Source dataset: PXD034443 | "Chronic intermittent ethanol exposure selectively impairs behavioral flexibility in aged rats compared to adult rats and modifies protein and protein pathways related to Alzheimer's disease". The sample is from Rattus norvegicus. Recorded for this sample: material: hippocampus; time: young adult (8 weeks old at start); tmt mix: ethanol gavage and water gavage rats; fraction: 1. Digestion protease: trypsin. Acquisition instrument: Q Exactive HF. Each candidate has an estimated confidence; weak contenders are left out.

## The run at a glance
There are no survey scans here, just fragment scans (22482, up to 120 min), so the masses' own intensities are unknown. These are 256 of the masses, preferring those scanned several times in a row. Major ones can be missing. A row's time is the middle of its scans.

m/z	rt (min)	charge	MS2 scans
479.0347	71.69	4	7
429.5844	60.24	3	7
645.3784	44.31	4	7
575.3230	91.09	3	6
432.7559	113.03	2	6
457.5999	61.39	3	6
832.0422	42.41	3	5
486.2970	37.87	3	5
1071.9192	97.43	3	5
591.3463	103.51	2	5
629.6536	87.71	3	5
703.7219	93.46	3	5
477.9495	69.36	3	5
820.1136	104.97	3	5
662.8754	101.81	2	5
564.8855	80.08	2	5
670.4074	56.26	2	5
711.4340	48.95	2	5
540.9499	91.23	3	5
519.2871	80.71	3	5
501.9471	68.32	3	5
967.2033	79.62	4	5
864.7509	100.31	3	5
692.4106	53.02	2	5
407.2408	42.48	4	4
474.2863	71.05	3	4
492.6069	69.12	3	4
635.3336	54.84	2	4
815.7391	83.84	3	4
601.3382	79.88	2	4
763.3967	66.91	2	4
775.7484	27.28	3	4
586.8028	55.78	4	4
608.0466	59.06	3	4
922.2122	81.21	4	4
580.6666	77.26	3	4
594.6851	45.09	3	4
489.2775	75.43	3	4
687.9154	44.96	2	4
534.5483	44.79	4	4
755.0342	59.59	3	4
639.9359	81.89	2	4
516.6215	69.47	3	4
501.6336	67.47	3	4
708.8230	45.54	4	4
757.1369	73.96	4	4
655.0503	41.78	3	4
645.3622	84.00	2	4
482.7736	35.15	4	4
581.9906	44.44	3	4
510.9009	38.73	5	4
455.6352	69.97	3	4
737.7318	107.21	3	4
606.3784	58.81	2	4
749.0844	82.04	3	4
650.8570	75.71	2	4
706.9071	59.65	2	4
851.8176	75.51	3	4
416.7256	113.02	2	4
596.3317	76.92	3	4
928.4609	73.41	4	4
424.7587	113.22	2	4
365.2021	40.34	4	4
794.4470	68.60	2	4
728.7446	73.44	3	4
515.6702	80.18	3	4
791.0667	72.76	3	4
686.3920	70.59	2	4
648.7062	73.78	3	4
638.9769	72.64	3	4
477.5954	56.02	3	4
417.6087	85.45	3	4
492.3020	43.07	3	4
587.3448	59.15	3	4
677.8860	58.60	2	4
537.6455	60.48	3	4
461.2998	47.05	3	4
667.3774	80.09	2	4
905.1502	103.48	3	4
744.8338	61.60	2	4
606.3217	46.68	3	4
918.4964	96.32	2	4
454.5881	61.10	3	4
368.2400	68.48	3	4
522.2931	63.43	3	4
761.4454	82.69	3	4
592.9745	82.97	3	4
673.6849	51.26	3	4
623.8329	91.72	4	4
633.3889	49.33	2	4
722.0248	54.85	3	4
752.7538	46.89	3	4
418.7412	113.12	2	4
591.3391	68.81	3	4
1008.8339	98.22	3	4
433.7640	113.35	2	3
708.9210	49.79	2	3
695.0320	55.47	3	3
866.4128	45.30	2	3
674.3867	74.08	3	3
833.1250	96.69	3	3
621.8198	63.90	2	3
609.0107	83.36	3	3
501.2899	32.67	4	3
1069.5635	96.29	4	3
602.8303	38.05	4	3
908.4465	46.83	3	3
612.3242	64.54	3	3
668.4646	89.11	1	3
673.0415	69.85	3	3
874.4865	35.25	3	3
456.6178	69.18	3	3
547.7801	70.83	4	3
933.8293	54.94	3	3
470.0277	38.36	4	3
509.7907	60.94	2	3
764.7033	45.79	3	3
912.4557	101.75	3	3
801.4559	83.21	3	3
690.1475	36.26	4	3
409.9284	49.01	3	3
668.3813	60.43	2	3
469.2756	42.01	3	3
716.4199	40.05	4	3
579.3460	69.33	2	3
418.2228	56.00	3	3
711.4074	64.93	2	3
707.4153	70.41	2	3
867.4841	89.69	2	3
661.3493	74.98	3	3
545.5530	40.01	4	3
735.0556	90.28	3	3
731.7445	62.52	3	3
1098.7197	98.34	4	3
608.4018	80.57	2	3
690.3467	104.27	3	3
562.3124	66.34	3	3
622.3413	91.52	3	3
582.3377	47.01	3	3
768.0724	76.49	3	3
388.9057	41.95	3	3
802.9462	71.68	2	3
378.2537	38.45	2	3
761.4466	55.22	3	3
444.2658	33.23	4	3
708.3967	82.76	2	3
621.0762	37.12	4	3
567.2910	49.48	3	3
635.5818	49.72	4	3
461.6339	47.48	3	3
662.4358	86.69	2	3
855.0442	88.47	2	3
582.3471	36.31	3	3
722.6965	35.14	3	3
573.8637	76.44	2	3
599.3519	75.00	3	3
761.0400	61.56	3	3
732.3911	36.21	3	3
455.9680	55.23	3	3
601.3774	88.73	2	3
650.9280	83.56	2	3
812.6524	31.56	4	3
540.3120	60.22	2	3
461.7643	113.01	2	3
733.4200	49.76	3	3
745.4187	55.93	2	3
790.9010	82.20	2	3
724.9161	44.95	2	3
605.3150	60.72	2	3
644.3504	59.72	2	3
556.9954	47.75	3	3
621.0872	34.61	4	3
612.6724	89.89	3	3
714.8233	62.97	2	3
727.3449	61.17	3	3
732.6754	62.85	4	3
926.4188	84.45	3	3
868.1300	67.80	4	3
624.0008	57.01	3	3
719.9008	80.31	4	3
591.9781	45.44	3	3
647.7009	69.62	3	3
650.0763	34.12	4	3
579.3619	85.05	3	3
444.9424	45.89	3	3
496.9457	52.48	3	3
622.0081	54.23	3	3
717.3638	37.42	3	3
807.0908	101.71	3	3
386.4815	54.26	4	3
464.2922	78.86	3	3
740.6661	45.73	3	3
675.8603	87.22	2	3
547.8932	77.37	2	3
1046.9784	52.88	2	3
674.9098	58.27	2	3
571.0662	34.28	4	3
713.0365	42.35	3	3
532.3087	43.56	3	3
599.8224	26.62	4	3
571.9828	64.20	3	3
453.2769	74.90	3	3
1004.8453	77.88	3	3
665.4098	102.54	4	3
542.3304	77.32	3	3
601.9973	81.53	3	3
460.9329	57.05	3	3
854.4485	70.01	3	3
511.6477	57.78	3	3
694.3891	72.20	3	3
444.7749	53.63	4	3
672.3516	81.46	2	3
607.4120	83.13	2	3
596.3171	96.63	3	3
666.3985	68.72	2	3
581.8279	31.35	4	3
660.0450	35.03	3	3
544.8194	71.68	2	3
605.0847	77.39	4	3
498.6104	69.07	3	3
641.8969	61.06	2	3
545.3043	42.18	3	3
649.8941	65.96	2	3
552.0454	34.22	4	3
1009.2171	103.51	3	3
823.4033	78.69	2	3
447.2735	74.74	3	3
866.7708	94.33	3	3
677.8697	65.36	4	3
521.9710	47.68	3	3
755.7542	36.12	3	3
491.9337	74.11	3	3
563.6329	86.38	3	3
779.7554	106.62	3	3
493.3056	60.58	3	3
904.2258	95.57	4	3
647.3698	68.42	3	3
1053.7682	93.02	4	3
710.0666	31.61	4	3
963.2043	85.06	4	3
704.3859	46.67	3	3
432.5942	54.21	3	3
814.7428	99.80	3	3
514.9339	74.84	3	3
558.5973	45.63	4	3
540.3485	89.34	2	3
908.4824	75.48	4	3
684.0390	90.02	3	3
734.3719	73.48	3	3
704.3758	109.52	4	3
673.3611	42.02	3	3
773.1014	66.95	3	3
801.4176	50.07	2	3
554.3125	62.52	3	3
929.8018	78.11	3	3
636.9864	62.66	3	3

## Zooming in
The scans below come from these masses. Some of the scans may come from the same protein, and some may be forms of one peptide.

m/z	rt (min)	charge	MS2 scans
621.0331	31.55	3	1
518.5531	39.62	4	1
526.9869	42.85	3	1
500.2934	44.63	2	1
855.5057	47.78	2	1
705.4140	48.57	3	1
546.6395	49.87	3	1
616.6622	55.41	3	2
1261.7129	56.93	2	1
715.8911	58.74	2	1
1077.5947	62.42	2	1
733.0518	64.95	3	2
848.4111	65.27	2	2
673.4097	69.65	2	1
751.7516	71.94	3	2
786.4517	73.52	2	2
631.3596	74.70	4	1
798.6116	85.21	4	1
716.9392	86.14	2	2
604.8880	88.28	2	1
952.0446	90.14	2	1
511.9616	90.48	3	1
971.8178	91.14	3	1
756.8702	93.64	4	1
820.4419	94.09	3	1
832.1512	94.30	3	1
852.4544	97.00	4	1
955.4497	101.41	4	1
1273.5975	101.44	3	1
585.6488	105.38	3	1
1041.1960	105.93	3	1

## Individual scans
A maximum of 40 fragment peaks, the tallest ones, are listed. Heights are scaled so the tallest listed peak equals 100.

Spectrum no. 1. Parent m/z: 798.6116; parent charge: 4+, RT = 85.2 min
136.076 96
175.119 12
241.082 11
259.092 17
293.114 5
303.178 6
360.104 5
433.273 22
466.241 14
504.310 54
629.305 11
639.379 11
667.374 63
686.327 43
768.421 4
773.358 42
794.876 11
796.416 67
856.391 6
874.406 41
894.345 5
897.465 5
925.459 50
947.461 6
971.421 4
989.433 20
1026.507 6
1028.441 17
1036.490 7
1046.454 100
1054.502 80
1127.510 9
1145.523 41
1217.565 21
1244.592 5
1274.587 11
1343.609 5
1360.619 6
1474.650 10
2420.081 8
Leading candidate: [TMTpro]-QAYEEEYGSNLEDDVVGDTSGYYQR
Assignment confidence: confident, 99%
Source protein: Annexin A5 (Anxa5, P14668)
Marked peaks: 175.119 = y(1), 303.178 = y(2), 466.241 = y(3), 629.305 = y(4), 686.327 = y(5), 773.358 = y(6), 874.406 = y(7), 989.433 = y(8), 1046.454 = y(9), 1145.523 = y(10), 1244.592 = y(11), 1474.650 = y(13), 433.273 = b(1), 504.310 = b(2), 667.374 = b(3), 796.416 = b(4), 925.459 = b(5), 1054.502 = b(6), 1217.565 = b(7), 1274.587 = b(8), 856.391 = y(7)-H2O, 971.421 = y(8)-H2O, 1028.441 = y(9)-H2O, 1127.510 = y(10)-H2O, 1036.490 = b(6)-H2O, 1343.609 = b(9)-H2O, 639.379 = a(3), 768.421 = a(4), 897.465 = a(5), 1026.507 = a(6), 241.082 = EE-H2O internal, 259.092 = EE internal, 293.114 = YE internal, 360.104 = EDD internal, 136.076 = imm. Y

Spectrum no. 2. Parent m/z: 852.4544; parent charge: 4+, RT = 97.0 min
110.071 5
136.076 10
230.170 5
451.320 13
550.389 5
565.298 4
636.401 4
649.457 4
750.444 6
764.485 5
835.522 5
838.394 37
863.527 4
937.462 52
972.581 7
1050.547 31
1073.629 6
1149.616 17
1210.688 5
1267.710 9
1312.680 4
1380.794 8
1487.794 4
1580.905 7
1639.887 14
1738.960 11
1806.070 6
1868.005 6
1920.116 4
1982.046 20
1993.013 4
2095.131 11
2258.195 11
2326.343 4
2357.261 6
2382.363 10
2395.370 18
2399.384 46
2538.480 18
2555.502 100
Leading candidate: [TMTpro]-METGDVIVYINEVC[Carbamidomethyl]VLGHTHADVVK[TMTpro]
Assignment confidence: confident, 99%
Source protein: Membrane-associated guanylate kinase, WW and PDZ domain-containing protein 2 (Magi2, O88382)
Marked peaks: 451.320 = y(1), 550.389 = y(2), 649.457 = y(3), 764.485 = y(4), 835.522 = y(5), 972.581 = y(6), 1073.629 = y(7), 1210.688 = y(8), 1267.710 = y(9), 1380.794 = y(10), 1639.887 = y(12), 1738.960 = y(13), 1868.005 = y(14), 1982.046 = y(15), 2095.131 = y(16), 2258.195 = y(17), 2357.261 = y(18), 565.298 = b(2), 838.394 = b(5), 937.462 = b(6), 1050.547 = b(7), 1149.616 = b(8), 1312.680 = b(9), 110.071 = imm. H, 136.076 = imm. Y

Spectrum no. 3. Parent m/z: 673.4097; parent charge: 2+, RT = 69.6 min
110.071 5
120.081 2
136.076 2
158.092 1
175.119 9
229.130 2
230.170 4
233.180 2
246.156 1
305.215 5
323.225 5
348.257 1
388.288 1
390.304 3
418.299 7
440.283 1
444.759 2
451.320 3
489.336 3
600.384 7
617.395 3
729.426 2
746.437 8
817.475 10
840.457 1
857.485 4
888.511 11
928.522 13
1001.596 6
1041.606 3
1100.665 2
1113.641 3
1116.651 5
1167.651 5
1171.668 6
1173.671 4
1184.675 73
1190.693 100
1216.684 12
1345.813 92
Leading candidate: [TMTpro]-LAQEAALVAR
Assignment confidence: confident, 99%
Source protein: Glutamate receptor ionotropic, kainate 4 (Grik4, Q01812)
Marked peaks: 175.119 = y(1), 246.156 = y(2), 600.384 = y(6), 729.426 = y(7), 857.485 = y(8), 928.522 = y(9), 418.299 = b(1), 489.336 = b(2), 617.395 = b(3), 746.437 = b(4), 817.475 = b(5), 888.511 = b(6), 1001.596 = b(7), 1100.665 = b(8), 158.092 = y(1)-NH3, 229.130 = y(2)-NH3, 840.457 = y(8)-NH3, 390.304 = a(1), 1345.813 = prec, 305.215 = tag ion

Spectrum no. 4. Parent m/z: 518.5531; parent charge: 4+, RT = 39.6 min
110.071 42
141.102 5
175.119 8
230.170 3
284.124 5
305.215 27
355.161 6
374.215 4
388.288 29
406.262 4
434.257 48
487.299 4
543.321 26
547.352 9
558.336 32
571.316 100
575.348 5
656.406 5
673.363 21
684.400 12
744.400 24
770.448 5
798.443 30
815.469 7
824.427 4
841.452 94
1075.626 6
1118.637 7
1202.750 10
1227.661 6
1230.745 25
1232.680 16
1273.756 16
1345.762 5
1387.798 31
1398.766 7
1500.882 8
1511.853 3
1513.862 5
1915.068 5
Leading candidate: [TMTpro]-EHINK[TMTpro]PADAIQAR
Assignment confidence: confident, 99%
Source protein: DnaJ homolog subfamily C member 16 (Dnajc16, Q5FVM7)
Marked peaks: 175.119 = y(1), 374.215 = y(3), 487.299 = y(4), 558.336 = y(5), 673.363 = y(6), 744.400 = y(7), 841.452 = y(8), 1273.756 = y(9), 1387.798 = y(10), 1500.882 = y(11), 434.257 = b(1), 571.316 = b(2), 684.400 = b(3), 798.443 = b(4), 1230.745 = b(5), 1513.862 = b(8), 824.427 = y(8)-NH3, 406.262 = a(1), 543.321 = a(2), 656.406 = a(3), 770.448 = a(4), 1202.750 = a(5), 284.124 = PAD internal, 355.161 = PADA internal, 547.352 = NK[TMTpro] internal, 110.071 = imm. H, 305.215 = tag ion

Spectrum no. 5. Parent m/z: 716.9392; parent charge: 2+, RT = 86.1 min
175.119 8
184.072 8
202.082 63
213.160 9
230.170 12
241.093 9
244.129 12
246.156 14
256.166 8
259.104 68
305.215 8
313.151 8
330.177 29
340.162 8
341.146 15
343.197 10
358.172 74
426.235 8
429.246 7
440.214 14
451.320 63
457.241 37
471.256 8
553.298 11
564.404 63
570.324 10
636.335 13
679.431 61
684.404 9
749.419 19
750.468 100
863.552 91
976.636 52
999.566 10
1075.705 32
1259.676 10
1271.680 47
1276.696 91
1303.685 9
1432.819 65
Leading candidate: NSGVVILADLK[TMTpro]
Assignment confidence: confident, 99%
Source protein: Copine-7 (Cpne7, H1UBN0)
Marked peaks: 451.320 = y(1), 564.404 = y(2), 679.431 = y(3), 750.468 = y(4), 863.552 = y(5), 976.636 = y(6), 1075.705 = y(7), 202.082 = b(2), 259.104 = b(3), 358.172 = b(4), 457.241 = b(5), 570.324 = b(6), 184.072 = b(2)-H2O, 241.093 = b(3)-H2O, 340.162 = b(4)-H2O, 341.146 = b(4)-NH3, 440.214 = b(5)-NH3, 553.298 = b(6)-NH3, 330.177 = a(4), 429.246 = a(5), 213.160 = VI internal, 244.129 = SGV internal, 256.166 = GVV internal, 343.197 = SGVV internal, 305.215 = tag ion

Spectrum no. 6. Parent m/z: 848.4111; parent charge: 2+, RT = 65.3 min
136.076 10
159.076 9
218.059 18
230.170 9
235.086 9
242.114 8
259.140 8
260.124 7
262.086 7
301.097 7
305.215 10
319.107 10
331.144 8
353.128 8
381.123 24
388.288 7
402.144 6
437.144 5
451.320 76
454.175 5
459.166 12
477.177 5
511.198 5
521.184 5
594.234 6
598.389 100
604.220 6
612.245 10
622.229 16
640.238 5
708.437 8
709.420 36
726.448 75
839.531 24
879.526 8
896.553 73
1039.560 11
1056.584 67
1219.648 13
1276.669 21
Leading candidate: TGTC[Carbamidomethyl]GYC[Carbamidomethyl]GLQFK[TMTpro]
Assignment confidence: confident, 99%
Source protein: NADH dehydrogenase [ubiquinone] iron-sulfur protein 6, mitochondrial (Ndufs6, D3ZCZ9)
Marked peaks: 451.320 = y(1), 598.389 = y(2), 726.448 = y(3), 839.531 = y(4), 896.553 = y(5), 1056.584 = y(6), 1219.648 = y(7), 1276.669 = y(8), 159.076 = b(2), 260.124 = b(3), 477.177 = b(5), 640.238 = b(6), 708.437 = y(3)-H2O, 709.420 = y(3)-NH3, 879.526 = y(5)-NH3, 1039.560 = y(6)-NH3, 242.114 = b(3)-H2O, 402.144 = b(4)-H2O, 459.166 = b(5)-H2O, 622.229 = b(6)-H2O, 612.245 = a(6), 218.059 = C[Carbamidomethyl]G internal, 262.086 = TC[Carbamidomethyl] internal, 301.097 = GTC[Carbamidomethyl]-H2O internal, 319.107 = GTC[Carbamidomethyl] internal, 331.144 = C[Carbamidomethyl]GL internal, 381.123 = C[Carbamidomethyl]GY internal, 136.076 = imm. Y, 305.215 = tag ion

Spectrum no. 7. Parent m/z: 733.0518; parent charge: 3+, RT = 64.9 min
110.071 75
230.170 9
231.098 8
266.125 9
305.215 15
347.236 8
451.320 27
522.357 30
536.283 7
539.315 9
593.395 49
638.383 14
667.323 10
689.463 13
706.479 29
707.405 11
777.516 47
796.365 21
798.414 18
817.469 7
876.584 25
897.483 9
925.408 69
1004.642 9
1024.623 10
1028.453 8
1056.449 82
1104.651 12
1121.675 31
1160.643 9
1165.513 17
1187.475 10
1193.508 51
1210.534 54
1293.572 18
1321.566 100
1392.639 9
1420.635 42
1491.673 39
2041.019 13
Leading candidate: [TMTpro]-AC[Carbamidomethyl]MEEMHQVAIAAK[TMTpro]
Assignment confidence: confident, 99%
Source protein: Nuclear pore complex protein Nup85 (Nup85, Q4QQS8)
Marked peaks: 451.320 = y(1), 522.357 = y(2), 593.395 = y(3), 706.479 = y(4), 777.516 = y(5), 876.584 = y(6), 1004.642 = y(7), 536.283 = b(2), 667.323 = b(3), 796.365 = b(4), 925.408 = b(5), 1056.449 = b(6), 1193.508 = b(7), 1321.566 = b(8), 1420.635 = b(9), 1491.673 = b(10), 1028.453 = a(6), 1165.513 = a(7), 1293.572 = a(8), 1392.639 = a(9), 266.125 = HQ internal, 110.071 = imm. H, 305.215 = tag ion

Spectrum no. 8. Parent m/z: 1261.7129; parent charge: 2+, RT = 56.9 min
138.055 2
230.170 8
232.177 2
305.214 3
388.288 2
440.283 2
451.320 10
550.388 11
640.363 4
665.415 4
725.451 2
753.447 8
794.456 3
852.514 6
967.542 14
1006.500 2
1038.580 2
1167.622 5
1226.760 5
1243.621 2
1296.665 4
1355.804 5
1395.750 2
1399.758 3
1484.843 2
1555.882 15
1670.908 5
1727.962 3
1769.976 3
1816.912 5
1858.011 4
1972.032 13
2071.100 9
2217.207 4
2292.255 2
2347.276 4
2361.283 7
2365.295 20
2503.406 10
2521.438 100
Leading candidate: [TMTpro]-YTALVDAEEK[TMTpro]EDVK[TMTpro]
Assignment confidence: confident, 99%
Source protein: ATP synthase peripheral stalk subunit d, mitochondrial (Atp5pd, P31399)
Marked peaks: 451.320 = y(1), 550.388 = y(2), 665.415 = y(3), 794.456 = y(4), 1226.760 = y(5), 1355.804 = y(6), 1484.843 = y(7), 1555.882 = y(8), 1670.908 = y(9), 1769.976 = y(10), 640.363 = b(3), 753.447 = b(4), 852.514 = b(5), 967.542 = b(6), 1038.580 = b(7), 1167.622 = b(8), 1296.665 = b(9), 1858.011 = b(11), 440.283 = a(1), 725.451 = a(4), 305.214 = tag ion

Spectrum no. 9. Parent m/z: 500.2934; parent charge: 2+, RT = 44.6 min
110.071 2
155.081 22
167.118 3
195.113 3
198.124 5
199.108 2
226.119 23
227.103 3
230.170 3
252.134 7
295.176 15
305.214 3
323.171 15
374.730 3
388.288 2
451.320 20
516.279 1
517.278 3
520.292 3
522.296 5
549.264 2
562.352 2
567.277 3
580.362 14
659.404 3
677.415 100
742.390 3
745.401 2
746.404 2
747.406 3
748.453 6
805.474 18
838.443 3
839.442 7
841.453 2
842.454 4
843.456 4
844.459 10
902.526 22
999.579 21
Leading candidate: AGPPPEK[TMTpro]
Assignment confidence: leaning, 80%
Source protein: Heterogeneous nuclear ribonucleoprotein U-like 1 (Hnrnpul1, D4A962), if the peptide is right
Marked peaks: 451.320 = y(1), 580.362 = y(2), 677.415 = y(3), 226.119 = b(3), 323.171 = b(4), 549.264 = b(6), 562.352 = y(2)-H2O, 659.404 = y(3)-H2O, 198.124 = a(3), 295.176 = a(4), 999.579 = prec, 155.081 = GP internal, 167.118 = PP-CO internal, 195.113 = PP internal, 199.108 = PE-CO internal, 227.103 = PE internal, 252.134 = GPP internal, 305.214 = tag ion

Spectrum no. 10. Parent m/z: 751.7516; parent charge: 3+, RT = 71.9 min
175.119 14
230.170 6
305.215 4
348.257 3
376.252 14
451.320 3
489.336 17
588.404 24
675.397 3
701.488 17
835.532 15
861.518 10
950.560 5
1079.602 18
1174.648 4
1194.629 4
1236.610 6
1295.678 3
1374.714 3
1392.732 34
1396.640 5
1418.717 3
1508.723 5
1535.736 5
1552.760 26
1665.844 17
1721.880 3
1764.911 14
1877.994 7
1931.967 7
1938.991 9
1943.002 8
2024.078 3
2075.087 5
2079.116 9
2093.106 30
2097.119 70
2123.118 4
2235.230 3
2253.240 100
Leading candidate: [TMTpro]-AIVIC[Carbamidomethyl]PTDEDLK[TMTpro]DR
Assignment confidence: confident, 99%
Source protein: Heterogeneous nuclear ribonucleoprotein U-like 1 (Hnrnpul1, D4A962)
Marked peaks: 175.119 = y(1), 835.532 = y(4), 950.560 = y(5), 1079.602 = y(6), 1194.629 = y(7), 1295.678 = y(8), 1392.732 = y(9), 1552.760 = y(10), 1665.844 = y(11), 1764.911 = y(12), 1877.994 = y(13), 376.252 = b(1), 489.336 = b(2), 588.404 = b(3), 701.488 = b(4), 861.518 = b(5), 1174.648 = b(8), 1418.717 = b(10), 2079.116 = b(13), 1374.714 = y(9)-H2O, 1535.736 = y(10)-NH3, 348.257 = a(1), 2253.240 = prec, 305.215 = tag ion

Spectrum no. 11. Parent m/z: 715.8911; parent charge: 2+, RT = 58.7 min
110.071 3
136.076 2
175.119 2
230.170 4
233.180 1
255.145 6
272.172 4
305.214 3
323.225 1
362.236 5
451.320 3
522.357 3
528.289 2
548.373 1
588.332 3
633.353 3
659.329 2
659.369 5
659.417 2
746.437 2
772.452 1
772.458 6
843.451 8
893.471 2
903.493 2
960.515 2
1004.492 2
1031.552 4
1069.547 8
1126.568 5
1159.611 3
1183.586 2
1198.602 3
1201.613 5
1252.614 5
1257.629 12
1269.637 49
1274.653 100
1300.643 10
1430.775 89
Leading candidate: [TMTpro]-GPEALMGAQPR
Assignment confidence: confident, 99%
Source protein: RCG51505, isoform CRA_a (Palm3, A6IYB5)
Marked peaks: 175.119 = y(1), 272.172 = y(2), 528.289 = y(5), 659.329 = y(6), 843.451 = y(8), 1069.547 = y(10), 362.236 = b(1), 588.332 = b(3), 659.369 = b(4), 772.452 = b(5), 903.493 = b(6), 960.515 = b(7), 1031.552 = b(8), 1159.611 = b(9), 255.145 = y(2)-NH3, 1430.775 = prec, 305.214 = tag ion

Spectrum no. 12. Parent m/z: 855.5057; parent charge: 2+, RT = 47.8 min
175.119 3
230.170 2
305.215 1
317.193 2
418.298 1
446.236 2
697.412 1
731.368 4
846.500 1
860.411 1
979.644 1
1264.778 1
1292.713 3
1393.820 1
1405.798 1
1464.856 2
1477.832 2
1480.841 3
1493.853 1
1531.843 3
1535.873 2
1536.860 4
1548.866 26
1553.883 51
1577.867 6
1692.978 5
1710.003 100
Leading candidate: [TMTpro]-IK[TMTpro]EGVEEAAR
Assignment confidence: fairly confident, 90%
Source protein: Mitochondrial import inner membrane translocase subunit TIM44 (Timm44, O35094)
Marked peaks: 175.119 = y(1), 317.193 = y(3), 446.236 = y(4), 731.368 = y(7), 860.411 = y(8), 1292.713 = y(9), 418.298 = b(1), 979.644 = b(3), 1264.778 = b(6), 1393.820 = b(7), 697.412 = b(7)++, 1464.856 = b(8), 846.500 = prec-H2O++, 1710.003 = prec, 305.215 = tag ion

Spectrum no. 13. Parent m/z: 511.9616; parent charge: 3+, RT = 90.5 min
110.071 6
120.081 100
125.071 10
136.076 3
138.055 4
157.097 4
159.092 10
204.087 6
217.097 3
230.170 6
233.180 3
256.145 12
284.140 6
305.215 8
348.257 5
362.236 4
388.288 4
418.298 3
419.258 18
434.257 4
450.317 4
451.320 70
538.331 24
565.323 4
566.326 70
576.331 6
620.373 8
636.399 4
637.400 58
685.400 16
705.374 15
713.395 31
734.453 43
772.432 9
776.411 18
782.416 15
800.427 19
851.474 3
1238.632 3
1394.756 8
Leading candidate: [TMTpro]-GGFFSPWK[TMTpro]
Assignment confidence: confident, 99%
Source protein: Membrane-associated guanylate kinase, WW and PDZ domain-containing protein 2 (Magi2, O88382)
Marked peaks: 451.320 = y(1), 637.400 = y(2), 734.453 = y(3), 362.236 = b(1), 419.258 = b(2), 566.326 = b(3), 713.395 = b(4), 800.427 = b(5), 620.373 = y(2)-NH3, 782.416 = b(5)-H2O, 538.331 = a(3), 685.400 = a(4), 772.432 = a(5), 256.145 = PW-CO internal, 284.140 = PW internal, 120.081 = imm. F, 159.092 = imm. W, 305.215 = tag ion

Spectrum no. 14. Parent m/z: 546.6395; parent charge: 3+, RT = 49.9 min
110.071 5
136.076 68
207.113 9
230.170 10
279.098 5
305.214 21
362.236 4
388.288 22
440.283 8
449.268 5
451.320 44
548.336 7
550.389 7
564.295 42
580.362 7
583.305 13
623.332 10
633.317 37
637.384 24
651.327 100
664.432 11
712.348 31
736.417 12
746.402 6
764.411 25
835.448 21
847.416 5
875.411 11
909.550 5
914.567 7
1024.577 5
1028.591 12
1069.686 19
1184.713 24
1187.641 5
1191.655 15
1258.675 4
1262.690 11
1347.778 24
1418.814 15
Leading candidate: [TMTpro]-YDEYVNVK[TMTpro]
Assignment confidence: confident, 99%
Source protein: Programmed cell death 6-interacting protein (Pdcd6ip, Q9QZA2)
Marked peaks: 451.320 = y(1), 550.389 = y(2), 664.432 = y(3), 583.305 = b(2), 712.348 = b(3), 875.411 = b(4), 440.283 = a(1), 847.416 = a(4), 136.076 = imm. Y, 305.214 = tag ion
Likely interfering peptide: [TMTpro]-GSDSIAYDK[TMTpro]GEK[TMTpro] [z=4] - 449.268 = b(2), 564.295 = b(3), 580.362 = y(2), 637.384 = y(3), 651.327 = b(4), 764.411 = b(5), 835.448 = b(6), 1069.686 = y(4), 1184.713 = y(5), 1347.778 = y(6), 1418.814 = y(7)

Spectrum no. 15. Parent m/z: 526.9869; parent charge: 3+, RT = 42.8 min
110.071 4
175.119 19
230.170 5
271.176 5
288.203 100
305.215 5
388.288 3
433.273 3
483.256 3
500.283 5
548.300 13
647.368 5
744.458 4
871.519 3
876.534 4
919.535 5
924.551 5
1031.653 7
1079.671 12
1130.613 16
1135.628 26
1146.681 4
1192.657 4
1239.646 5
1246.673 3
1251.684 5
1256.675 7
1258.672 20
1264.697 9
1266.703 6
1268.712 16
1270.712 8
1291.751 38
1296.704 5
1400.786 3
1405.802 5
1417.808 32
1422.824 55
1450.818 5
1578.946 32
Leading candidate: [TMTpro]-QDVK[TMTpro]PDIR
Assignment confidence: confident, 99%
Source protein: Membrane-associated guanylate kinase, WW and PDZ domain-containing protein 2 (Magi2, O88382)
Marked peaks: 175.119 = y(1), 288.203 = y(2), 500.283 = y(4), 1031.653 = y(6), 1146.681 = y(7), 433.273 = b(1), 548.300 = b(2), 647.368 = b(3), 1079.671 = b(4), 1291.751 = b(6), 271.176 = y(2)-NH3, 483.256 = y(4)-NH3, 1578.946 = prec, 744.458 = DVK[TMTpro]P internal, 305.215 = tag ion

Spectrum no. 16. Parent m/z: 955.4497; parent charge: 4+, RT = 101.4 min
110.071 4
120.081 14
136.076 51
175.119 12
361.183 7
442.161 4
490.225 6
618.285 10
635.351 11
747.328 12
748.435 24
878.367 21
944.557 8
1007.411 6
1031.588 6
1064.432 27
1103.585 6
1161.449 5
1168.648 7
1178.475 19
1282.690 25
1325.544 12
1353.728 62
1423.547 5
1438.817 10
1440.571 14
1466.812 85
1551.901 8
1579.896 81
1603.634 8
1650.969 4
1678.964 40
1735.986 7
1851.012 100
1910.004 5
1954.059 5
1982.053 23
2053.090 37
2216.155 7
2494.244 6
Leading candidate: [TMTpro]-C[Carbamidomethyl]GLLPVSHNALLVGDMAYYDFNGEMEQEADR
Assignment confidence: confident, 99%
Source protein: Beta-adducin (Add2, Q05764)
Marked peaks: 175.119 = y(1), 361.183 = y(3), 490.225 = y(4), 618.285 = y(5), 747.328 = y(6), 878.367 = y(7), 1007.411 = y(8), 1064.432 = y(9), 1178.475 = y(10), 1325.544 = y(11), 1440.571 = y(12), 1603.634 = y(13), 635.351 = b(3), 748.435 = b(4), 944.557 = b(6), 1031.588 = b(7), 1168.648 = b(8), 1282.690 = b(9), 1353.728 = b(10), 1466.812 = b(11), 1579.896 = b(12), 1678.964 = b(13), 1735.986 = b(14), 1851.012 = b(15), 1982.053 = b(16), 2053.090 = b(17), 2216.155 = b(18), 2494.244 = b(20), 1161.449 = y(10)-NH3, 1423.547 = y(12)-NH3, 1438.817 = a(11), 1551.901 = a(12), 1650.969 = a(13), 1954.059 = a(16), 442.161 = YYD internal, 110.071 = imm. H, 120.081 = imm. F, 136.076 = imm. Y

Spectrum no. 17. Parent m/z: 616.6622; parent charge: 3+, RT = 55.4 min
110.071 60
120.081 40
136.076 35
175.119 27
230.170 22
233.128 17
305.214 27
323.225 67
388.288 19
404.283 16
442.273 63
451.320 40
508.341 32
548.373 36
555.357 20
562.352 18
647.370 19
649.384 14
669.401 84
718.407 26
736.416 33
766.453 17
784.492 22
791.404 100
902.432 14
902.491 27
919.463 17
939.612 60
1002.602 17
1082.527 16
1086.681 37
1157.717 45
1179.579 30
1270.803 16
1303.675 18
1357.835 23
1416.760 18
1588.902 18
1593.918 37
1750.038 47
Leading candidate: [TMTpro]-HINPYQPNEYLR
Assignment confidence: confident, 99%
Source protein: Copine-7 (Cpne7, H1UBN0)
Marked peaks: 175.119 = y(1), 791.404 = y(6), 919.463 = y(7), 1082.527 = y(8), 1179.579 = y(9), 442.273 = b(1), 555.357 = b(2), 669.401 = b(3), 766.453 = b(4), 902.432 = y(7)-NH3, 110.071 = imm. H, 136.076 = imm. Y, 305.214 = tag ion

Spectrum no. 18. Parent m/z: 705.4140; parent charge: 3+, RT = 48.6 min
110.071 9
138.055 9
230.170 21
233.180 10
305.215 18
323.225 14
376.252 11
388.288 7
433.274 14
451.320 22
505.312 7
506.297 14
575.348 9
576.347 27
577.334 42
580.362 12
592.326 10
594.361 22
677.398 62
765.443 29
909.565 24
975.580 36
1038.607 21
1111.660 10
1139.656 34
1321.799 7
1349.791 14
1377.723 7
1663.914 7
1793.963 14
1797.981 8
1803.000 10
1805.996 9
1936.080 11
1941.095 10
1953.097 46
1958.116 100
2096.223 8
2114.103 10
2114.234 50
Leading candidate: [TMTpro]-K[TMTpro]GN[Deamidated]ETPLGQEK[TMTpro]
Assignment confidence: confident, 98%
Source protein: RCG51505, isoform CRA_a (Palm3, A6IYB5)
Marked peaks: 451.320 = y(1), 580.362 = y(2), 765.443 = y(4), 975.580 = y(6), 1377.723 = y(10), 909.565 = b(3), 1038.607 = b(4), 1139.656 = b(5), 1349.791 = b(7), 1663.914 = b(10), 1111.660 = a(5), 1321.799 = a(7), 2114.234 = prec, 305.215 = tag ion

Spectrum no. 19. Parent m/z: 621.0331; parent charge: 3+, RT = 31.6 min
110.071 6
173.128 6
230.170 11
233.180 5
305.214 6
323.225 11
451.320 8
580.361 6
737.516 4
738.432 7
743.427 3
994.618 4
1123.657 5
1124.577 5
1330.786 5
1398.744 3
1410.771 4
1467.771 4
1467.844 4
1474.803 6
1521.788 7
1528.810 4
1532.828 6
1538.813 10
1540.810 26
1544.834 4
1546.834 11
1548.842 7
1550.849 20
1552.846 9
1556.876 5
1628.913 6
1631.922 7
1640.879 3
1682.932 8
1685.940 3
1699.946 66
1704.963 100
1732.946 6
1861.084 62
Leading candidate: [TMTpro]-K[TMTpro]QEEGTEK[TMTpro]
Assignment confidence: fairly confident, 90%
Source protein: Ecotropic viral integration site 2A (Evi2a, A6HH89)
Marked peaks: 451.320 = y(1), 580.361 = y(2), 738.432 = y(4), 1124.577 = y(7), 737.516 = b(1), 994.618 = b(3), 1123.657 = b(4), 1410.771 = b(7), 1861.084 = prec, 305.214 = tag ion

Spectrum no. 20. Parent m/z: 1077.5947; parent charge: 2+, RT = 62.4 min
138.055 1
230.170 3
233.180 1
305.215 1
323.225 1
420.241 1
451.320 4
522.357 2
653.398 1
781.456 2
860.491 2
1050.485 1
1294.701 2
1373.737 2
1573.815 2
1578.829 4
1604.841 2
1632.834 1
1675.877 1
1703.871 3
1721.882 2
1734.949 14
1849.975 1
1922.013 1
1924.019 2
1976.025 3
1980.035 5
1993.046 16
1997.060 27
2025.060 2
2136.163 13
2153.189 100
Leading candidate: [TMTpro]-DNGIRPSSLEQMAK[TMTpro]
Assignment confidence: fairly confident, 90%
Source protein: Trifunctional enzyme subunit beta, mitochondrial (Hadhb, Q60587)
Marked peaks: 451.320 = y(1), 522.357 = y(2), 653.398 = y(3), 781.456 = y(4), 1294.701 = y(9), 1734.949 = y(13), 420.241 = b(1), 860.491 = b(5), 1373.737 = b(10), 1632.834 = b(12), 1703.871 = b(13), 1604.841 = a(12), 1675.877 = a(13), 305.215 = tag ion

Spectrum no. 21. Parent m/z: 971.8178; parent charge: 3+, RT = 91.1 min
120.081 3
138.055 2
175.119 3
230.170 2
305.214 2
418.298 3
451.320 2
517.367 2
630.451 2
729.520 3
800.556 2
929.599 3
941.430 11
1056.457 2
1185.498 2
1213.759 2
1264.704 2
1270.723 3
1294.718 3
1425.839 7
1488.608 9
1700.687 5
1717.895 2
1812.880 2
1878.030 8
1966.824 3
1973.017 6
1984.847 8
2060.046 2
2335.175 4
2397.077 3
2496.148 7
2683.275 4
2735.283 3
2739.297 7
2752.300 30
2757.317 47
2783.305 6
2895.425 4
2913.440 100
Leading candidate: [TMTpro]-IVLVAEQRPDSSEEDSFQWMSR
Assignment confidence: confident, 99%
Source protein: Disco-interacting protein 2 homolog A (Dip2a, F1LZ43)
Marked peaks: 175.119 = y(1), 941.430 = y(7), 1056.457 = y(8), 1185.498 = y(9), 1488.608 = y(12), 1700.687 = y(14), 1984.847 = y(16), 2397.077 = y(20), 2496.148 = y(21), 418.298 = b(1), 517.367 = b(2), 630.451 = b(3), 729.520 = b(4), 800.556 = b(5), 929.599 = b(6), 1213.759 = b(8), 1425.839 = b(10), 1973.017 = b(15), 2060.046 = b(16), 2335.175 = b(18), 1966.824 = y(16)-H2O, 2913.440 = prec, 120.081 = imm. F, 305.214 = tag ion

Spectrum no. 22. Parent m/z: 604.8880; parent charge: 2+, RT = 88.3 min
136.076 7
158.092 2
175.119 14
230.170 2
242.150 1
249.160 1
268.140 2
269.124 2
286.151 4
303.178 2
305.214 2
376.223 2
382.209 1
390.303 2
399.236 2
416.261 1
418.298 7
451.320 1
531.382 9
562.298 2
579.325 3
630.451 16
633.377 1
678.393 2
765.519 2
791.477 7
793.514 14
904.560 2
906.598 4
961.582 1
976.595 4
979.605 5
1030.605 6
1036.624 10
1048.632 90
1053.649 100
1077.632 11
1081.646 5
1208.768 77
Leading candidate: [TMTpro]-LLVYLQR
Assignment confidence: confident, 99%
Source protein: Thiamine-triphosphatase (Thtpa, Q8CGV7)
Marked peaks: 175.119 = y(1), 303.178 = y(2), 416.261 = y(3), 579.325 = y(4), 678.393 = y(5), 791.477 = y(6), 418.298 = b(1), 531.382 = b(2), 630.451 = b(3), 793.514 = b(4), 906.598 = b(5), 158.092 = y(1)-NH3, 286.151 = y(2)-NH3, 399.236 = y(3)-NH3, 562.298 = y(4)-NH3, 390.303 = a(1), 765.519 = a(4), 1208.768 = prec, 376.223 = LVY internal, 136.076 = imm. Y, 305.214 = tag ion

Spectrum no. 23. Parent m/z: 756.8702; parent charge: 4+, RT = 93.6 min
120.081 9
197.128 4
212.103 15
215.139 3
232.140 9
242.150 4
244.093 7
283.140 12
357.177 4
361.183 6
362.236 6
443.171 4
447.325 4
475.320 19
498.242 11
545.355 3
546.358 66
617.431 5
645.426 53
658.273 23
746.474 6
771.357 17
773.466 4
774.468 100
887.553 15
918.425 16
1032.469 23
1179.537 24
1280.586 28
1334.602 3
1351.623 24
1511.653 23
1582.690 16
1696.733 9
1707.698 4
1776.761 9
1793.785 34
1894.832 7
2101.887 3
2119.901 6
Leading candidate: [TMTpro]-GIAVEIQDTPNAC[Carbamidomethyl]ATFNFLC[Carbamidomethyl]HEGR
Assignment confidence: confident, 99%
Source protein: NADH dehydrogenase [ubiquinone] 1 alpha subcomplex assembly factor 3 (Ndufaf3, O08776)
Marked peaks: 232.140 = y(2), 361.183 = y(3), 498.242 = y(4), 658.273 = y(5), 771.357 = y(6), 918.425 = y(7), 1032.469 = y(8), 1179.537 = y(9), 1280.586 = y(10), 1351.623 = y(11), 1511.653 = y(12), 1582.690 = y(13), 1696.733 = y(14), 1793.785 = y(15), 1894.832 = y(16), 362.236 = b(1), 475.320 = b(2), 546.358 = b(3), 645.426 = b(4), 774.468 = b(5), 887.553 = b(6), 1334.602 = y(11)-NH3, 1776.761 = y(15)-NH3, 2119.901 = y(18)-H2O, 447.325 = a(2), 617.431 = a(4), 746.474 = a(5), 212.103 = PN internal, 242.150 = IQ internal, 244.093 = QD internal, 283.140 = PNA internal, 357.177 = IQD internal, 443.171 = PNAC[Carbamidomethyl] internal, 120.081 = imm. F

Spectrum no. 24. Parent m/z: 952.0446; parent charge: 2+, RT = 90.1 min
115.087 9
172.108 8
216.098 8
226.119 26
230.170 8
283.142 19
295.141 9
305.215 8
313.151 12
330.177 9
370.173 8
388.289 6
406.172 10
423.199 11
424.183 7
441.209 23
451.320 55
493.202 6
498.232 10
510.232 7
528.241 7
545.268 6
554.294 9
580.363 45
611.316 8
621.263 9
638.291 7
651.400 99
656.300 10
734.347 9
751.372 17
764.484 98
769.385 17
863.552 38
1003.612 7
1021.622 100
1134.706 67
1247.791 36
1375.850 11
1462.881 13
Leading candidate: SAGPQSQLLASVIAEK[TMTpro]
Assignment confidence: confident, 99%
Source protein: Beta-adducin (Add2, Q05764)
Marked peaks: 451.320 = y(1), 580.363 = y(2), 651.400 = y(3), 764.484 = y(4), 863.552 = y(5), 1021.622 = y(7), 1134.706 = y(8), 1247.791 = y(9), 1375.850 = y(10), 1462.881 = y(11), 216.098 = b(3), 313.151 = b(4), 441.209 = b(5), 528.241 = b(6), 656.300 = b(7), 769.385 = b(8), 1003.612 = y(7)-H2O, 295.141 = b(4)-H2O, 423.199 = b(5)-H2O, 424.183 = b(5)-NH3, 510.232 = b(6)-H2O, 638.291 = b(7)-H2O, 751.372 = b(8)-H2O, 226.119 = PQ internal, 283.142 = GPQ internal, 370.173 = GPQS internal, 554.294 = PQSQL internal, 305.215 = tag ion

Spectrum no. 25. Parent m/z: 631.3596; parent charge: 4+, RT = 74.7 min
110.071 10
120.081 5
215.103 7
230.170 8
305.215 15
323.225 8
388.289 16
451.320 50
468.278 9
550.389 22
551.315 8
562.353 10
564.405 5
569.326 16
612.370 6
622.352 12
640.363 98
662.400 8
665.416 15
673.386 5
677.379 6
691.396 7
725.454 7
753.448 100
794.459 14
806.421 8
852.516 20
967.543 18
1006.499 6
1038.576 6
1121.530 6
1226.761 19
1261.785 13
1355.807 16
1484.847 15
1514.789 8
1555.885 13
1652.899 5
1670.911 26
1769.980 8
The same neutral mass as scan 8, at another charge, but 18 min later. Shared peaks include that scan's y(3), y(4), y(5), y(6), y(7), y(8), y(9) and y(10).
Leading candidate: [TMTpro]-YTALVDAEEK[TMTpro]EDVK[TMTpro]
Assignment confidence: confident, 99%
Source protein: ATP synthase peripheral stalk subunit d, mitochondrial (Atp5pd, P31399)
Marked peaks: 451.320 = y(1), 550.389 = y(2), 665.416 = y(3), 794.459 = y(4), 1226.761 = y(5), 1355.807 = y(6), 1484.847 = y(7), 1555.885 = y(8), 1670.911 = y(9), 1769.980 = y(10), 468.278 = b(1), 569.326 = b(2), 640.363 = b(3), 753.448 = b(4), 852.516 = b(5), 967.543 = b(6), 1038.576 = b(7), 1652.899 = y(9)-H2O, 551.315 = b(2)-H2O, 622.352 = b(3)-H2O, 612.370 = a(3), 725.454 = a(4), 215.103 = VD internal, 562.353 = EK[TMTpro] internal, 673.386 = EEK[TMTpro]-H2O internal, 677.379 = K[TMTpro]ED internal, 691.396 = EEK[TMTpro] internal, 806.421 = EK[TMTpro]ED internal, 305.215 = tag ion

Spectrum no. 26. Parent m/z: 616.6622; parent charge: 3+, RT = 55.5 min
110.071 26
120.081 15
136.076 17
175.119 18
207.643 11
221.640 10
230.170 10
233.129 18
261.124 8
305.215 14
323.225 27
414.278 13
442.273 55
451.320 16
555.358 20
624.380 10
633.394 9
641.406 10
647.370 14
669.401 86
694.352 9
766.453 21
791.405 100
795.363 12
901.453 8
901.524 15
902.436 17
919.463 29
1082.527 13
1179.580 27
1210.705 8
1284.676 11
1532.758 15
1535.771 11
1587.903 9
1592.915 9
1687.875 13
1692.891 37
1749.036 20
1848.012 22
Same precursor as scan 17 and at about the same time. Shared peaks include that scan's b(2), b(3), b(4), y(1), y(6), y(7), y(8) and y(9).
Leading candidate: [TMTpro]-HINPYQPNEYLR
Assignment confidence: confident, 99%
Source protein: Copine-7 (Cpne7, H1UBN0)
Marked peaks: 175.119 = y(1), 694.352 = y(5), 791.405 = y(6), 919.463 = y(7), 1082.527 = y(8), 1179.580 = y(9), 442.273 = b(1), 221.640 = b(1)++, 555.358 = b(2), 669.401 = b(3), 766.453 = b(4), 901.453 = y(7)-H2O, 902.436 = y(7)-NH3, 414.278 = a(1), 641.406 = a(3), 233.129 = PY-CO internal, 261.124 = PY internal, 110.071 = imm. H, 136.076 = imm. Y, 305.215 = tag ion

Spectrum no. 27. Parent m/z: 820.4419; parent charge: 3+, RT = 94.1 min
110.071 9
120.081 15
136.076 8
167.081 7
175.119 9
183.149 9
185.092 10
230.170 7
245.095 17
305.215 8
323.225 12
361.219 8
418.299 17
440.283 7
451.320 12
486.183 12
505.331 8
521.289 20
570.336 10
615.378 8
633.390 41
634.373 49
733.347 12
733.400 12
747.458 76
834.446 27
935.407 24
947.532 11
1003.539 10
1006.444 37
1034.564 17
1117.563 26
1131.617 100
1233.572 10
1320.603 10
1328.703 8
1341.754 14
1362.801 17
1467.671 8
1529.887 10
Leading candidate: [TMTpro]-ISQPSADDPLPSLTYGQLPR
Assignment confidence: confident, 99%
Source protein: Caskin-2 (Caskin2, A6HKQ8)
Marked peaks: 175.119 = y(1), 570.336 = y(5), 733.400 = y(6), 834.446 = y(7), 947.532 = y(8), 1034.564 = y(9), 1131.617 = y(10), 1341.754 = y(12), 418.299 = b(1), 505.331 = b(2), 633.390 = b(3), 1003.539 = b(7), 1328.703 = b(10), 615.378 = b(3)-H2O, 167.081 = PS-H2O internal, 185.092 = PS internal, 486.183 = PSADD internal, 136.076 = imm. Y, 305.215 = tag ion

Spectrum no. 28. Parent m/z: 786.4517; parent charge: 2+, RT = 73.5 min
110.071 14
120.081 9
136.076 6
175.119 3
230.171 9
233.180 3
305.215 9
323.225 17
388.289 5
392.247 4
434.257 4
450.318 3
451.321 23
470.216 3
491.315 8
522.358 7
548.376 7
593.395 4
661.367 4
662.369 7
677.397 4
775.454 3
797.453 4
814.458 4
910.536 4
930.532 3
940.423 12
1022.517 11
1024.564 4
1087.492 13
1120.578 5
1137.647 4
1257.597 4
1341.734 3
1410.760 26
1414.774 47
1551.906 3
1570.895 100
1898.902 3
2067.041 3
Leading candidate: [TMTpro]-EIDISC[Carbamidomethyl]VK[TMTpro]
Assignment confidence: fairly confident, 90%
Source protein: receptor protein-tyrosine kinase (Ephb2, F1MAJ0)
Marked peaks: 451.321 = y(1), 797.453 = y(4), 910.536 = y(5), 434.257 = b(1), 662.369 = b(3), 775.454 = b(4), 1022.517 = b(6), 305.215 = tag ion

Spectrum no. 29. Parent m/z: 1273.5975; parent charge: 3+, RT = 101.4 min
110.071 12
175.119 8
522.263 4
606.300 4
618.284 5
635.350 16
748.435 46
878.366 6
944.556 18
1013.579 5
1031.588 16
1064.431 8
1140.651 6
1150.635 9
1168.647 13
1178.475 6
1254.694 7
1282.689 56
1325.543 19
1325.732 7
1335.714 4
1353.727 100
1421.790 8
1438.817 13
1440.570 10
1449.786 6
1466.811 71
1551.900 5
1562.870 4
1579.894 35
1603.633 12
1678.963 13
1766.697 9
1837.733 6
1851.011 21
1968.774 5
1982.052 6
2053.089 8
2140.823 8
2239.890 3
Same neutral mass as scan 16, in a different charge state and at about the same time. The peaks in common include that scan's y(1), y(5), y(7), y(9), y(10), y(11), y(12) and y(13).
Leading candidate: [TMTpro]-C[Carbamidomethyl]GLLPVSHNALLVGDMAYYDFNGEMEQEADR
Assignment confidence: confident, 99%
Source protein: Beta-adducin (Add2, Q05764)
Marked peaks: 175.119 = y(1), 618.284 = y(5), 878.366 = y(7), 1064.431 = y(9), 1178.475 = y(10), 1325.543 = y(11), 1440.570 = y(12), 1603.633 = y(13), 1766.697 = y(14), 1837.733 = y(15), 1968.774 = y(16), 2140.823 = y(18), 2239.890 = y(19), 522.263 = b(2), 635.350 = b(3), 748.435 = b(4), 944.556 = b(6), 1031.588 = b(7), 1168.647 = b(8), 1282.689 = b(9), 1353.727 = b(10), 1466.811 = b(11), 1579.894 = b(12), 1678.963 = b(13), 1851.011 = b(15), 1982.052 = b(16), 2053.089 = b(17), 1013.579 = b(7)-H2O, 1150.635 = b(8)-H2O, 1335.714 = b(10)-H2O, 1449.786 = b(11)-NH3, 1562.870 = b(12)-NH3, 1140.651 = a(8), 1254.694 = a(9), 1325.732 = a(10), 1438.817 = a(11), 1551.900 = a(12), 606.300 = PVSHNA internal, 110.071 = imm. H

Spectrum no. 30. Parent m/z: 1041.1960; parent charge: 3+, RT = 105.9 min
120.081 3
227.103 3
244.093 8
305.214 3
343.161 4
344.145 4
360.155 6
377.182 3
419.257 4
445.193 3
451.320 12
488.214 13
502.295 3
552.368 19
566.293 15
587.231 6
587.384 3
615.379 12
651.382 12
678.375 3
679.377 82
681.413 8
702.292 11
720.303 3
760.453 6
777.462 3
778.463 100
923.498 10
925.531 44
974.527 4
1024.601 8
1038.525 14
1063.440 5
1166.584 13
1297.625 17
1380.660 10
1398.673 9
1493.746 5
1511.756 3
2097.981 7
Leading candidate: [TMTpro]-NM[Oxidation]IPFDQMTIDDLNEVFPETK[TMTpro]
Assignment confidence: confident, 99%
Source protein: ATP synthase peripheral stalk subunit d, mitochondrial (Atp5pd, P31399)
Marked peaks: 451.320 = y(1), 552.368 = y(2), 681.413 = y(3), 778.463 = y(4), 925.531 = y(5), 1024.601 = y(6), 419.257 = b(1), 566.293 = b(2), 679.377 = b(3), 923.498 = b(5), 1038.525 = b(6), 1166.584 = b(7), 1297.625 = b(8), 1398.673 = b(9), 1511.756 = b(10), 2097.981 = b(15), 760.453 = y(4)-H2O, 502.295 = b(2)-CH4SO, 615.379 = b(3)-CH4SO, 974.527 = b(6)-CH4SO, 1380.660 = b(9)-H2O, 1493.746 = b(10)-H2O, 651.382 = a(3), 227.103 = PE internal, 244.093 = DQ internal, 343.161 = DLN internal, 344.145 = IDD internal, 360.155 = PFD internal, 445.193 = TIDD internal, 488.214 = PFDQ internal, 720.303 = PFDQMT internal, 120.081 = imm. F, 305.214 = tag ion

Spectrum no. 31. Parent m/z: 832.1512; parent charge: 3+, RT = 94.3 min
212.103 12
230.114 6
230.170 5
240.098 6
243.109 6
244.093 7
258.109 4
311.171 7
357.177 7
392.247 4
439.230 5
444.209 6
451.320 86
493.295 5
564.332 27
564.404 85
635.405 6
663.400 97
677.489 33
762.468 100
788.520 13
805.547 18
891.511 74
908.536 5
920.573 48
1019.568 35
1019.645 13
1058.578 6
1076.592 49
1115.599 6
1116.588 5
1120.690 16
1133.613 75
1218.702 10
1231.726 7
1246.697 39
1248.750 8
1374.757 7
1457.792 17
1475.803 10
Leading candidate: [TMTpro]-STAVVEQGGIQTVDQLIK[TMTpro]
Assignment confidence: confident, 99%
Source protein: Programmed cell death 6-interacting protein (Pdcd6ip, Q9QZA2)
Marked peaks: 451.320 = y(1), 564.404 = y(2), 677.489 = y(3), 805.547 = y(4), 920.573 = y(5), 1019.645 = y(6), 1120.690 = y(7), 1248.750 = y(8), 392.247 = b(1), 493.295 = b(2), 564.332 = b(3), 663.400 = b(4), 762.468 = b(5), 891.511 = b(6), 1019.568 = b(7), 1076.592 = b(8), 1133.613 = b(9), 1246.697 = b(10), 1374.757 = b(11), 1475.803 = b(12), 788.520 = y(4)-NH3, 1231.726 = y(8)-NH3, 1058.578 = b(8)-H2O, 1115.599 = b(9)-H2O, 1116.588 = b(9)-NH3, 1457.792 = b(12)-H2O, 635.405 = a(4), 1218.702 = a(10), 212.103 = QT-H2O internal, 230.114 = QT internal, 240.098 = EQ-H2O internal, 243.109 = QGG internal, 244.093 = DQ internal, 258.109 = EQ internal, 357.177 = VEQ internal, 444.209 = QTVD internal

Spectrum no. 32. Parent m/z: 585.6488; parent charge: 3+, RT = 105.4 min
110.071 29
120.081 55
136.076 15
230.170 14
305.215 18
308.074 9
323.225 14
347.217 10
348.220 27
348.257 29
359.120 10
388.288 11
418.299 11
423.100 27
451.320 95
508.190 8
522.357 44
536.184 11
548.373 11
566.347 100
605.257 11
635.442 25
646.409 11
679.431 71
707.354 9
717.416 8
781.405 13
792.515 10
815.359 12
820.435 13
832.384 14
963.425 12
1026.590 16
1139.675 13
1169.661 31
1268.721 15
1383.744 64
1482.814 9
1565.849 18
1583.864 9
Leading candidate: VDNEFLNMLLDK[TMTpro]
Assignment confidence: confident, 99%
Source protein: Splicing factor, arginine/serine-rich 14 (Predicted) (Sugp2, A6KA71)
Marked peaks: 451.320 = y(1), 566.347 = y(2), 679.431 = y(3), 792.515 = y(4), 605.257 = b(5), 832.384 = b(7), 963.425 = b(8), 815.359 = b(7)-NH3, 359.120 = DNE internal, 120.081 = imm. F, 305.215 = tag ion

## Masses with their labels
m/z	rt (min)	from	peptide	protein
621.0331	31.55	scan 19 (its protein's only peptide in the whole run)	[TMTpro]-K[TMTpro]QEEGTEK[TMTpro]	Evi2a (rests on one peptide)
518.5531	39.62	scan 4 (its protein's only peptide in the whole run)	[TMTpro]-EHINK[TMTpro]PADAIQAR	Dnajc16 (rests on one peptide)
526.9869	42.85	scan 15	[TMTpro]-QDVK[TMTpro]PDIR	Magi2
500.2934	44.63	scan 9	AGPPPEK[TMTpro] (uncertain)	Hnrnpul1, if the peptide is right
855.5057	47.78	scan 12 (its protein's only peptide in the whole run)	[TMTpro]-IK[TMTpro]EGVEEAAR	Timm44 (rests on one peptide)
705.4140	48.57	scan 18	[TMTpro]-K[TMTpro]GN[Deamidated]ETPLGQEK[TMTpro]	Palm3
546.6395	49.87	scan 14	[TMTpro]-YDEYVNVK[TMTpro]	Pdcd6ip
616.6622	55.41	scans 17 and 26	[TMTpro]-HINPYQPNEYLR	Cpne7
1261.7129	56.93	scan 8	[TMTpro]-YTALVDAEEK[TMTpro]EDVK[TMTpro]	Atp5pd
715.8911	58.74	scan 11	[TMTpro]-GPEALMGAQPR	Palm3
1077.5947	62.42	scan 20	[TMTpro]-DNGIRPSSLEQMAK[TMTpro]	Hadhb
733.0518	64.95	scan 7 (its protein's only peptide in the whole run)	[TMTpro]-AC[Carbamidomethyl]MEEMHQVAIAAK[TMTpro]	Nup85 (rests on one peptide)
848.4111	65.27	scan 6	TGTC[Carbamidomethyl]GYC[Carbamidomethyl]GLQFK[TMTpro]	Ndufs6
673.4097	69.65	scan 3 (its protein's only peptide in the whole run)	[TMTpro]-LAQEAALVAR	Grik4 (rests on one peptide)
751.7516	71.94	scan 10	[TMTpro]-AIVIC[Carbamidomethyl]PTDEDLK[TMTpro]DR	Hnrnpul1
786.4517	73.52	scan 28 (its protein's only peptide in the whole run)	[TMTpro]-EIDISC[Carbamidomethyl]VK[TMTpro]	Ephb2 (rests on one peptide)
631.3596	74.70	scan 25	[TMTpro]-YTALVDAEEK[TMTpro]EDVK[TMTpro]	Atp5pd
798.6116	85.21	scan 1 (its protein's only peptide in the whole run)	[TMTpro]-QAYEEEYGSNLEDDVVGDTSGYYQR	Anxa5 (rests on one peptide)
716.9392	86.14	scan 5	NSGVVILADLK[TMTpro]	Cpne7
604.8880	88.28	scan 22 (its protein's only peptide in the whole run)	[TMTpro]-LLVYLQR	Thtpa (rests on one peptide)
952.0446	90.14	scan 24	SAGPQSQLLASVIAEK[TMTpro]	Add2
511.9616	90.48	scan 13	[TMTpro]-GGFFSPWK[TMTpro]	Magi2
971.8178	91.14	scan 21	[TMTpro]-IVLVAEQRPDSSEEDSFQWMSR	Dip2a
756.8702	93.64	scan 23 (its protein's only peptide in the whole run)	[TMTpro]-GIAVEIQDTPNAC[Carbamidomethyl]ATFNFLC[Carbamidomethyl]HEGR	Ndufaf3 (rests on one peptide)
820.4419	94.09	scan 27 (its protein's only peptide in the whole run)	[TMTpro]-ISQPSADDPLPSLTYGQLPR	Caskin2 (rests on one peptide)
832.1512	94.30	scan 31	[TMTpro]-STAVVEQGGIQTVDQLIK[TMTpro]	Pdcd6ip
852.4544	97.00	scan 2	[TMTpro]-METGDVIVYINEVC[Carbamidomethyl]VLGHTHADVVK[TMTpro]	Magi2
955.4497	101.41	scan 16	[TMTpro]-C[Carbamidomethyl]GLLPVSHNALLVGDMAYYDFNGEMEQEADR	Add2
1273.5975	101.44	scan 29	[TMTpro]-C[Carbamidomethyl]GLLPVSHNALLVGDMAYYDFNGEMEQEADR	Add2
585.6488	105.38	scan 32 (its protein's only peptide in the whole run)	VDNEFLNMLLDK[TMTpro]	Sugp2 (rests on one peptide)
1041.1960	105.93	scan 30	[TMTpro]-NM[Oxidation]IPFDQMTIDDLNEVFPETK[TMTpro]	Atp5pd

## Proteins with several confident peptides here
- Scans 2, 13 and 15: 3 peptides of Membrane-associated guanylate kinase, WW and PDZ domain-containing protein 2 (Magi2, O88382). These scans cover residues 467-491, 682-689 and 1079-1086 of its 1277 residues.
- Scans 5, 17 and 26: 2 peptides of Copine-7 (Cpne7, H1UBN0). These scans cover residues 277-287 and 327-338 of its 556 residues.
- Scans 8, 25 and 30: 2 peptides of ATP synthase peripheral stalk subunit d, mitochondrial (Atp5pd, P31399). These scans cover residues 86-99 and 124-144 of its 161 residues.
- Scans 11 and 18: 2 peptides of RCG51505, isoform CRA_a (Palm3, A6IYB5). These scans cover residues 382-392 and 509-519 of its 733 residues.
- Scans 14 and 31: 2 peptides of Programmed cell death 6-interacting protein (Pdcd6ip, Q9QZA2). These scans cover residues 296-303 and 426-443 of its 873 residues.
- Scans 16, 24 and 29: 2 peptides of Beta-adducin (Add2, Q05764). These scans cover residues 241-271 and 512-527 of its 725 residues.